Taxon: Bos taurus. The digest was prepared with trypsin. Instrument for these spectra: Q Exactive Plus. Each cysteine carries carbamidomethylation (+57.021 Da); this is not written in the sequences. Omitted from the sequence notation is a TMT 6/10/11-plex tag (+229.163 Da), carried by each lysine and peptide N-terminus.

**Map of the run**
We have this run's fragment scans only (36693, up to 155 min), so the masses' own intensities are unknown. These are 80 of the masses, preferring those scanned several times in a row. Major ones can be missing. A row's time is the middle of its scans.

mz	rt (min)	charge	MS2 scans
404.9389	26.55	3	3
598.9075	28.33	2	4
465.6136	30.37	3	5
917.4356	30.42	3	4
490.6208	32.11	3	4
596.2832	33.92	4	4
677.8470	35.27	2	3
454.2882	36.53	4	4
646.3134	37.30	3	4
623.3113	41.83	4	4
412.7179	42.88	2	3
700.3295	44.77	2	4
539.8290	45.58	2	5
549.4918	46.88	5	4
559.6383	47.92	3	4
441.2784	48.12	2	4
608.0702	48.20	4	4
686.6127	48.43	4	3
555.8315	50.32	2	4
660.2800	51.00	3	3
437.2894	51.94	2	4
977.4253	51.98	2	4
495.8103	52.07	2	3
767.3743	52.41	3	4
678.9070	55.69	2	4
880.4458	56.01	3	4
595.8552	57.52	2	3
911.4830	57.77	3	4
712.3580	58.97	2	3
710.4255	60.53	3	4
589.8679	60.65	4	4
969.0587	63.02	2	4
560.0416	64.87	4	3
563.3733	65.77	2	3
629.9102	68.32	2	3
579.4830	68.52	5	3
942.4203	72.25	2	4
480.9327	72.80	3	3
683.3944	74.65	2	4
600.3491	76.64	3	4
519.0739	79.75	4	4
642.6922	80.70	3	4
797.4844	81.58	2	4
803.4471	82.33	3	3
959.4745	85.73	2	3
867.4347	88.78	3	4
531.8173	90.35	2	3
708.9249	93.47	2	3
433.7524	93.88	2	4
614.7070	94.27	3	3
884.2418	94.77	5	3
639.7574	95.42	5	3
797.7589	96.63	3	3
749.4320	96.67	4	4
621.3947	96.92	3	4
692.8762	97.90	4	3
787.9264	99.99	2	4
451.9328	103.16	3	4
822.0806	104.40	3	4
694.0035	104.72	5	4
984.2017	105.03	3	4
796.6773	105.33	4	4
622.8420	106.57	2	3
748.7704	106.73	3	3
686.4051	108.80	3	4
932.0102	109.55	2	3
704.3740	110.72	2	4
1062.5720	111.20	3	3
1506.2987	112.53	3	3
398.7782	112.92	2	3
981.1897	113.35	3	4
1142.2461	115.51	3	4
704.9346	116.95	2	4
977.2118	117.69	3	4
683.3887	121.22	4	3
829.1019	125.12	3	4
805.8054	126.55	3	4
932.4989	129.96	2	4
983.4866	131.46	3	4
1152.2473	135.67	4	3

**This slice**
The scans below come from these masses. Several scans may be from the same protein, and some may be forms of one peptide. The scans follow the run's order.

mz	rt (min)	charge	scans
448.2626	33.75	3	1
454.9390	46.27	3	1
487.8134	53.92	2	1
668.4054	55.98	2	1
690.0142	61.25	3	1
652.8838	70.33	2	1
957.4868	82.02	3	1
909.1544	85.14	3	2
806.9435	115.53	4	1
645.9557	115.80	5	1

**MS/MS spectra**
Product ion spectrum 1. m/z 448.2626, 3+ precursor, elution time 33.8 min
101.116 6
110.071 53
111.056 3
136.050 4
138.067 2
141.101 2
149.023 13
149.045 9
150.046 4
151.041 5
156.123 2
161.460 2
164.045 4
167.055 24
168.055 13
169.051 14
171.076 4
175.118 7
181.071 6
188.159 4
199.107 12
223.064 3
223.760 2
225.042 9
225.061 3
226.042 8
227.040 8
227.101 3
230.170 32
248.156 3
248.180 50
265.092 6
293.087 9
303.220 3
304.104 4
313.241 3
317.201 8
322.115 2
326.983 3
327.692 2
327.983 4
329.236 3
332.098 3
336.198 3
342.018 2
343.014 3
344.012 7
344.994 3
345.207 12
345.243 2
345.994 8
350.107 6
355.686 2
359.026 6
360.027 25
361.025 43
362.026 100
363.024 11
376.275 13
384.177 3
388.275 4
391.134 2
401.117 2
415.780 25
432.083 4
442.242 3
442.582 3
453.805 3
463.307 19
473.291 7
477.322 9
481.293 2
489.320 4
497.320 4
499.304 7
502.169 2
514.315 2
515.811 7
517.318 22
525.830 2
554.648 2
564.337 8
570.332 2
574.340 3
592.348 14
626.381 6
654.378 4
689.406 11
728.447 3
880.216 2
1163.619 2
Fragment assignments: {"110.071": "imm(H)", "230.170": "intact tag", "317.201": "b1", "327.692": "b4++", "336.198": "y4-H2O++", "345.207": "y4++", "376.275": "y1", "388.275": "a2", "442.582": "precursor-NH3+++", "463.307": "y2", "489.320": "a3", "499.304": "b3-H2O", "517.318": "b3", "574.340": "y3-H2O", "592.348": "y3", "626.381": "a4", "654.378": "b4", "689.406": "y4"}
Ranking:
1. SVTHPESK: 99%
Protein: Ig-like domain-containing protein (A5D7Q2)

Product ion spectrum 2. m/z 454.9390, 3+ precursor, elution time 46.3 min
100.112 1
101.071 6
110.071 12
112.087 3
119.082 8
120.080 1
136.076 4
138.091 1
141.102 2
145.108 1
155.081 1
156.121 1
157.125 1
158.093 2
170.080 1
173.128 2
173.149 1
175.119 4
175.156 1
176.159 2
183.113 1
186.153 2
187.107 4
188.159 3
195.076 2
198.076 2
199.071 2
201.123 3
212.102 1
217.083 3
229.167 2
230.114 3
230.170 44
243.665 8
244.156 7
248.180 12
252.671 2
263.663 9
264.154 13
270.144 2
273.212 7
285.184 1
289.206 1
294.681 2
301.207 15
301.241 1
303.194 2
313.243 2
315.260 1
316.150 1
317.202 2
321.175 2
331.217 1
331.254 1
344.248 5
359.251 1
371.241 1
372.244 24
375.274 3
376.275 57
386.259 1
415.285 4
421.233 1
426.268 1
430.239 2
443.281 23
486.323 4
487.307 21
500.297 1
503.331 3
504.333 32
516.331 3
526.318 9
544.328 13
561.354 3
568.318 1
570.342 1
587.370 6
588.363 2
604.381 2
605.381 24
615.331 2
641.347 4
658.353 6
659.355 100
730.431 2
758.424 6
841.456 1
Fragment assignments: {"101.071": "imm(Q)", "173.128": "int VT-CO", "183.113": "int VT-H2O", "199.071": "int TD-H2O", "201.123": "int VT", "212.102": "int TQ-H2O", "217.083": "int TD", "230.114": "int TQ", "230.170": "intact tag", "244.156": "y2-NH3++", "252.671": "y2++", "273.212": "a1", "294.681": "y3-NH3++", "301.207": "b1", "303.194": "y3++", "316.150": "int TDV", "344.248": "a2", "359.251": "y1-NH3", "372.244": "b2", "376.275": "y1", "415.285": "a3", "443.281": "b3", "486.323": "y2-H2O", "487.307": "y2-NH3", "504.333": "y2", "516.331": "a4", "526.318": "b4-H2O", "544.328": "b4", "587.370": "y3-H2O", "605.381": "y3", "641.347": "b5-H2O", "659.355": "b5", "730.431": "a6", "758.424": "b6", "841.456": "b7-H2O"}
Ranking:
1. AAATDVTQK: 99%
Protein: Ovarian and testicular apolipoprotein N (ApoN, Q68RU0)

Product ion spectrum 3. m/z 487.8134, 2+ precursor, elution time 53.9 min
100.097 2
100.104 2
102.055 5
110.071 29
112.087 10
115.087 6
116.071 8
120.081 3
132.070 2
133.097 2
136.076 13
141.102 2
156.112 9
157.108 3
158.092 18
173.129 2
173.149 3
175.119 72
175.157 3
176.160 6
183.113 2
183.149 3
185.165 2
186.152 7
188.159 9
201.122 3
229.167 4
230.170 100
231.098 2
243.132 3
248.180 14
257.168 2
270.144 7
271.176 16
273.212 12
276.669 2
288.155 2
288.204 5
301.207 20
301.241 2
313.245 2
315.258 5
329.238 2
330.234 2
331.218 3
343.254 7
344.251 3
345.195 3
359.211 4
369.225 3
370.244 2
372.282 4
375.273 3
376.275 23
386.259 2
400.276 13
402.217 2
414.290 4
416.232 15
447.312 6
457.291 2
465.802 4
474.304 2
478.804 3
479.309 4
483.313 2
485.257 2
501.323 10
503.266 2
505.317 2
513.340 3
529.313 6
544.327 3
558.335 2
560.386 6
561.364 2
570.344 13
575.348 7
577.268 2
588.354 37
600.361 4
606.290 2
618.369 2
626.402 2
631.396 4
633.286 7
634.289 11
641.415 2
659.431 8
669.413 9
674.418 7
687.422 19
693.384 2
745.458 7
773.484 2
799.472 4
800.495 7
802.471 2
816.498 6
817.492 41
Fragment assignments: {"112.087": "imm(R-NH3)", "157.108": "y1-H2O", "158.092": "y1-NH3", "175.119": "y1", "230.170": "intact tag", "270.144": "int VTS-H2O", "271.176": "y2-NH3", "273.212": "a1", "288.155": "int VTS", "288.204": "y2", "301.207": "b1", "370.244": "y3-NH3", "372.282": "a2", "400.276": "b2", "474.304": "y4", "478.804": "precursor-H2O++", "479.309": "precursor-H2O++ 13C", "483.313": "b3-H2O", "501.323": "b3", "570.344": "b4-H2O", "575.348": "y5", "588.354": "b4", "659.431": "a5", "669.413": "b5-H2O", "674.418": "y6", "687.422": "b5"}
Ranking:
1. AVTSVLR: 99%
Protein: Ig-like domain-containing protein (A5D7Q2)

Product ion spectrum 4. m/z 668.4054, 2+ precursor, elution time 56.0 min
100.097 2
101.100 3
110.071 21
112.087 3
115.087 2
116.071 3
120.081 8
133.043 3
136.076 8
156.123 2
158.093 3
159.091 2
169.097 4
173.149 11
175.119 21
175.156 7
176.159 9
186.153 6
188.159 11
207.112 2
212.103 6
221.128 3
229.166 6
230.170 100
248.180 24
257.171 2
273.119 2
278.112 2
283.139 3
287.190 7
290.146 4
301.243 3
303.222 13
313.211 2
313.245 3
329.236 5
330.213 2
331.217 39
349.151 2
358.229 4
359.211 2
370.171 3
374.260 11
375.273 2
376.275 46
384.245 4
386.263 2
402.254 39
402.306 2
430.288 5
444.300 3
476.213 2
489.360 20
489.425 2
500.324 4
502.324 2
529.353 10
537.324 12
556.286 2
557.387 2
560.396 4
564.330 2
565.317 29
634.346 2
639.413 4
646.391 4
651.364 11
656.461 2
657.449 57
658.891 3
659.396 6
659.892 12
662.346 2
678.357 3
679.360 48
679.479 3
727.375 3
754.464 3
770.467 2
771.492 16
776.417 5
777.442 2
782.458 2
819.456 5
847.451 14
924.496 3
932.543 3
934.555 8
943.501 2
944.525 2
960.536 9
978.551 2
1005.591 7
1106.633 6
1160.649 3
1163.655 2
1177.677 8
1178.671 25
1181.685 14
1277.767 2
Fragment assignments: {"136.076": "imm(Y)", "169.097": "int PA", "212.103": "int NP", "230.170": "intact tag", "278.112": "int YN", "283.139": "int NPA", "303.222": "a1", "331.217": "b1", "349.151": "int AYN", "374.260": "a2", "376.275": "y1", "384.245": "b2-H2O", "402.254": "b2", "489.360": "y2", "537.324": "a3", "560.396": "y3", "565.317": "b3", "651.364": "a4", "657.449": "y4", "659.396": "precursor-H2O++", "659.892": "precursor-NH3++", "679.360": "b4", "754.464": "y5-NH3", "771.492": "y5", "776.417": "b5", "819.456": "a6", "847.451": "b6", "932.543": "a7", "934.555": "y6", "943.501": "b7-NH3", "960.536": "b7", "1005.591": "y7"}
Ranking:
1. TAYNPALK: 99%
Protein: Ig-like domain-containing protein (A5D7Q2)

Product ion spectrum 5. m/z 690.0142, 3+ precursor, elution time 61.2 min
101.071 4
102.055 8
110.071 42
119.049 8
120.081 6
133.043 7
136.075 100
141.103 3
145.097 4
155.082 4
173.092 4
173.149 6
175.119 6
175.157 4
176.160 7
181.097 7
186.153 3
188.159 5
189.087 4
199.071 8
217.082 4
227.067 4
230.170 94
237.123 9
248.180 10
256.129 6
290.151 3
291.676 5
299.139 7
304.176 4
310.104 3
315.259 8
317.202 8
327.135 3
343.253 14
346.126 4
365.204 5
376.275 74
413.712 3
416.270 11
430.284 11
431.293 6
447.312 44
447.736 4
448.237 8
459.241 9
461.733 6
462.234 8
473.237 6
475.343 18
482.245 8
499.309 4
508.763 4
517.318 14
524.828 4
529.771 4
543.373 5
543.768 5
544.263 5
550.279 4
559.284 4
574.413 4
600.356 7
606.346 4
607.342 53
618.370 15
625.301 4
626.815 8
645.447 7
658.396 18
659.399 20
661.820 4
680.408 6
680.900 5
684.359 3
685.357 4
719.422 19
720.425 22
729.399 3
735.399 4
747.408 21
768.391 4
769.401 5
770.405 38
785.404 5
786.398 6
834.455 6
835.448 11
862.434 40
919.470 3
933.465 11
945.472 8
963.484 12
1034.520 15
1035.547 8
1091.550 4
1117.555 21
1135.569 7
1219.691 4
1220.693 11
Fragment assignments: {"102.055": "imm(E)", "133.043": "imm(C(cam))", "136.075": "imm(Y)", "145.097": "int TA-CO", "155.082": "int TA-H2O", "173.092": "int TA", "189.087": "int DT-CO", "199.071": "int DT-H2O", "217.082": "int DT", "230.170": "intact tag", "299.139": "int YY-CO", "304.176": "y3++", "317.202": "b1", "327.135": "int YY", "346.126": "int TED", "376.275": "y1", "416.270": "b2", "430.284": "y2-NH3", "447.312": "y2", "499.309": "b3-H2O", "517.318": "b3", "600.356": "b4-H2O", "607.342": "y3", "618.370": "b4", "729.399": "b5-H2O", "747.408": "b5", "770.405": "y4", "862.434": "b6", "933.465": "y5", "945.472": "b7-H2O", "963.484": "b7", "1034.520": "b8", "1117.555": "b9-H2O", "1135.569": "b9"}
Ranking:
1. SVTTEDTATYYCAK: 99%
Protein: Ig-like domain-containing protein (A5D7Q2)

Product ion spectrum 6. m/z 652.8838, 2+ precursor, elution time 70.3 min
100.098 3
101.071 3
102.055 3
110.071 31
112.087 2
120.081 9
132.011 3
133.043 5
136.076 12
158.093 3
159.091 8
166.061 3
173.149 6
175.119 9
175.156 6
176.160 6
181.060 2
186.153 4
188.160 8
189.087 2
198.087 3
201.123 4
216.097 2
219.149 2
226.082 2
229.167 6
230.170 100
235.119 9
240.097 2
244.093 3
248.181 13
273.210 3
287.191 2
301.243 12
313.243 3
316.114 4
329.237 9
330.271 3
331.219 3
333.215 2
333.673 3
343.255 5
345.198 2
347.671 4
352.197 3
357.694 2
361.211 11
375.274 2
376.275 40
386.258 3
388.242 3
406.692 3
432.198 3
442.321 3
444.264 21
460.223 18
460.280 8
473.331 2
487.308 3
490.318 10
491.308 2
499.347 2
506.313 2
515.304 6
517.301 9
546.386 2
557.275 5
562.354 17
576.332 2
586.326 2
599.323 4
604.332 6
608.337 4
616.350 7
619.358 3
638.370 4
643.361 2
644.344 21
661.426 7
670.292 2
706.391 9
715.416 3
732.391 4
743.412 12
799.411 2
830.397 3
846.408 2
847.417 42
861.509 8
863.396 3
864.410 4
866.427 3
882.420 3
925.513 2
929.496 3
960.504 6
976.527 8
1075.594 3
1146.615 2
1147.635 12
Fragment assignments: {"102.055": "imm(E)", "159.091": "imm(W)", "230.170": "intact tag", "301.243": "a1", "316.114": "int DAE", "329.237": "b1", "376.275": "y1", "444.264": "b2", "487.308": "a3", "515.304": "b3", "562.354": "y2", "616.350": "a4", "644.344": "b4", "661.426": "y3", "715.416": "a5", "743.412": "b5", "861.509": "y5", "929.496": "b6", "976.527": "y6"}
Ranking:
1. VDAEVWK: 99%
Protein: Ig-like domain-containing protein (A5D7Q2)

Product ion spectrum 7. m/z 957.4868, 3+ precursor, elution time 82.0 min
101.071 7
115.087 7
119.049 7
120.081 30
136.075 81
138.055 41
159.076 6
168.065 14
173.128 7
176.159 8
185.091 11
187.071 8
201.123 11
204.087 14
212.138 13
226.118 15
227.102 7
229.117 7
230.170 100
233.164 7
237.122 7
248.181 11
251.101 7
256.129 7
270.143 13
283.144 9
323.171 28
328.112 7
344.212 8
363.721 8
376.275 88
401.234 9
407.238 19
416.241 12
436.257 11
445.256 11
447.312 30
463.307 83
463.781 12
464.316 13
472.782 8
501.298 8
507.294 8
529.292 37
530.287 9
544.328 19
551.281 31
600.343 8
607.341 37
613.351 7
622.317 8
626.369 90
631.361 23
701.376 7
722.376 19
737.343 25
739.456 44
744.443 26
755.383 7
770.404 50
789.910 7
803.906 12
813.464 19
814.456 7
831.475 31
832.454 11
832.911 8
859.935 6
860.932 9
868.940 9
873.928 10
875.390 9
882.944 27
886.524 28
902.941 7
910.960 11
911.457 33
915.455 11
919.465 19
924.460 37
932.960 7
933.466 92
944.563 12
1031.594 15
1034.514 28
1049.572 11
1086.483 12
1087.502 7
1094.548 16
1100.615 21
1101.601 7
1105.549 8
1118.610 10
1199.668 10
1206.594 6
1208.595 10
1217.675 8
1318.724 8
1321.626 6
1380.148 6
Fragment assignments: {"101.071": "imm(Q)", "136.075": "imm(Y)", "230.170": "intact tag", "376.275": "y1", "445.256": "b2", "447.312": "y2", "544.328": "b3", "607.341": "y3", "613.351": "b4-H2O", "631.361": "b4", "744.443": "b5", "770.404": "y4", "813.464": "b6-H2O", "814.456": "b6-NH3", "831.475": "b6", "933.466": "y5", "944.563": "b7", "1031.594": "b8", "1034.514": "y6", "1100.615": "b9-H2O", "1101.601": "b9-NH3", "1105.549": "y7", "1118.610": "b9", "1199.668": "b10-H2O", "1206.594": "y8", "1318.724": "b11", "1321.626": "y9"}
Ranking:
1. SQVSLSLSSVTTEDTATYYCAK at M+1: 90%
Protein: Ig-like domain-containing protein (A5D7Q2)
Likely also present: NGQPESEDKYGTTPPQLDADSSYFLYSK, 4+, precursor 956.98. Ions: b2 401.234, y2 463.307, b3 529.292, y3 626.369, y4 739.456, b5 755.383, y5 886.524, b8 1086.483

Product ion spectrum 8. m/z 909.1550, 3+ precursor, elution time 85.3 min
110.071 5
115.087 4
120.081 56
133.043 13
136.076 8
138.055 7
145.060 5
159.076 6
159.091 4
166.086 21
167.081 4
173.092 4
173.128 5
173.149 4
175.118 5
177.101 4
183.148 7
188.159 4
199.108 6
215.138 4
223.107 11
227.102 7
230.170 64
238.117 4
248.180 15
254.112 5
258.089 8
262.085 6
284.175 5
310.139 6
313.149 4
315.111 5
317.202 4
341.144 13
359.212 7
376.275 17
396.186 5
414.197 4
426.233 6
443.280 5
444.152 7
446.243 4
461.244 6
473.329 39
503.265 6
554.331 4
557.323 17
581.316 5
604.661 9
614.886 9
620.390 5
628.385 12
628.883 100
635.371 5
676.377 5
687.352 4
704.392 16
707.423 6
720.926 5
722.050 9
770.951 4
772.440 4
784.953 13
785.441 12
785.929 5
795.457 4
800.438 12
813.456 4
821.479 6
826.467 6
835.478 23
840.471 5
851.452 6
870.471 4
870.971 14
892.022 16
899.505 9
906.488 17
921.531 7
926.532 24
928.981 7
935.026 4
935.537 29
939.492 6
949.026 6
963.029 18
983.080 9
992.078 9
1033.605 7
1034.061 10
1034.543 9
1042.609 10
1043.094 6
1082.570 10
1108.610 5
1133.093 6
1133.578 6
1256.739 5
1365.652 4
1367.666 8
Fragment assignments: {"120.081": "imm(F)", "133.043": "imm(C(cam))", "166.086": "y1", "223.107": "y2", "230.170": "intact tag", "310.139": "y3", "313.149": "int PSQ", "359.212": "b1", "414.197": "int PSQT", "446.243": "b2", "503.265": "b3", "628.883": "b8++", "687.352": "b5", "720.926": "b10++", "772.440": "a6", "784.953": "b11++", "800.438": "b6", "826.467": "b12-H2O++", "835.478": "b12++", "892.022": "b13++", "899.505": "b7", "926.532": "b14-H2O++", "935.537": "b14++", "983.080": "b15-H2O++", "992.078": "b15++", "1033.605": "b16-H2O++", "1042.609": "b16++"}
Ranking:
1. ESGPSLVKPSQTLSLTCTASGF: 99%
Protein: Ig-like domain-containing protein (A5D7Q2)

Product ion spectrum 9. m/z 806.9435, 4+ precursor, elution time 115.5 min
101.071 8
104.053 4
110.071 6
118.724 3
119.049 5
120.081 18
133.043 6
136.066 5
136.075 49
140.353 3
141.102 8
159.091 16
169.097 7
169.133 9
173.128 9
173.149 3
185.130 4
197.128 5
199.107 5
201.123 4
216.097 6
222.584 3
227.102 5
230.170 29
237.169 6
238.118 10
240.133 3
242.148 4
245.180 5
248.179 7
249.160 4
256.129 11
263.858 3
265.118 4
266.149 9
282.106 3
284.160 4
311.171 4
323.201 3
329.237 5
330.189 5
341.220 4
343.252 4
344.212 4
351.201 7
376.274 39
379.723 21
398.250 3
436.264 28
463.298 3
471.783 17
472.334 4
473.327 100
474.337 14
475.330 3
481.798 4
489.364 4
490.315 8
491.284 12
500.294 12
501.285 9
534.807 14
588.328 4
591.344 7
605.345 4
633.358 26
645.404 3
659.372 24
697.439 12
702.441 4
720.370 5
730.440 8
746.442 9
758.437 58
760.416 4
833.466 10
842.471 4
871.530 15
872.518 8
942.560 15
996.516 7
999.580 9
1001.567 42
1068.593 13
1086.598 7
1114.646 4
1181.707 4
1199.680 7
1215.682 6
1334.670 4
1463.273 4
Fragment assignments: {"101.071": "imm(Q)", "104.053": "imm(M)", "120.081": "imm(F)", "133.043": "imm(C(cam))", "136.075": "imm(Y)", "141.102": "int PA-CO", "169.097": "int PA", "173.128": "int SL-CO", "185.130": "int LA", "201.123": "int SL", "216.097": "int SQ", "230.170": "intact tag", "237.169": "y2++", "238.118": "int PAS-H2O", "242.148": "int QL", "256.129": "int PAS", "265.118": "int YT", "341.220": "int VLAG", "344.212": "b1", "376.274": "y1", "473.327": "y2", "491.284": "b2", "501.285": "y7++", "588.328": "b3", "633.358": "y3", "659.372": "b4", "730.440": "a5", "746.442": "y4", "758.437": "b5", "833.466": "y5", "871.530": "b6", "942.560": "b7", "999.580": "b8", "1001.567": "y7", "1068.593": "b9-H2O", "1086.598": "b9", "1114.646": "y8", "1199.680": "b10", "1215.682": "y9"}
Ranking:
1. NFPAVLAGSLYTMSSQLTLPASLCPK: 99%
Protein: Ig-like domain-containing protein (A5D7Q2)

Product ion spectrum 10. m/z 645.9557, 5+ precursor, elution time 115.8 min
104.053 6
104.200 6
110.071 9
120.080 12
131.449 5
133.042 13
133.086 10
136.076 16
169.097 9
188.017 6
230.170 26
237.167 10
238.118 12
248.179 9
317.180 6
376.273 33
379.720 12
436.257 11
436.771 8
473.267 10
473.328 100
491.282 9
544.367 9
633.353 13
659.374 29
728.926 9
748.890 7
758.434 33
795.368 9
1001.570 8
Fragment assignments: {"104.053": "imm(M)", "120.080": "imm(F)", "133.042": "imm(C(cam))", "136.076": "imm(Y)", "169.097": "int PA", "230.170": "intact tag", "237.167": "y2++", "317.180": "y3++", "376.273": "y1", "473.267": "b2-H2O", "473.328": "y2", "491.282": "b2", "633.353": "y3", "659.374": "b4", "728.926": "y11++", "758.434": "b5", "1001.570": "y7"}
Ranking:
1. NFPAVLAGSLYTMSSQLTLPASLCPK at M+1: 90%
Protein: Ig-like domain-containing protein (A5D7Q2)

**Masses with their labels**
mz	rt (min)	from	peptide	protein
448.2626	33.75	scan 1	SVTHPESK	Ig-like domain-containing protein (A5D7Q2)
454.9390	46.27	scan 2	AAATDVTQK	ApoN
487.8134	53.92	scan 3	AVTSVLR	Ig-like domain-containing protein (A5D7Q2)
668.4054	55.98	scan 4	TAYNPALK	Ig-like domain-containing protein (A5D7Q2)
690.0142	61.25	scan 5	SVTTEDTATYYCAK	Ig-like domain-containing protein (A5D7Q2)
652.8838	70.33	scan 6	VDAEVWK	Ig-like domain-containing protein (A5D7Q2)
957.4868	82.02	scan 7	SQVSLSLSSVTTEDTATYYCAK at M+1	Ig-like domain-containing protein (A5D7Q2)
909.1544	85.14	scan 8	ESGPSLVKPSQTLSLTCTASGF	Ig-like domain-containing protein (A5D7Q2)
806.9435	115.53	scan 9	NFPAVLAGSLYTMSSQLTLPASLCPK	Ig-like domain-containing protein (A5D7Q2)
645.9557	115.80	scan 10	NFPAVLAGSLYTMSSQLTLPASLCPK at M+1	Ig-like domain-containing protein (A5D7Q2)

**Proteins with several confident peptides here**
- Scans 1, 3, 4, 5, 6, 7, 8, 9 and 10: 8 peptides of Ig-like domain-containing protein (A5D7Q2). These scans cover residues 25-46, 76-83, 95-116, 196-221, 338-345 and 427-440 of its 487 residues.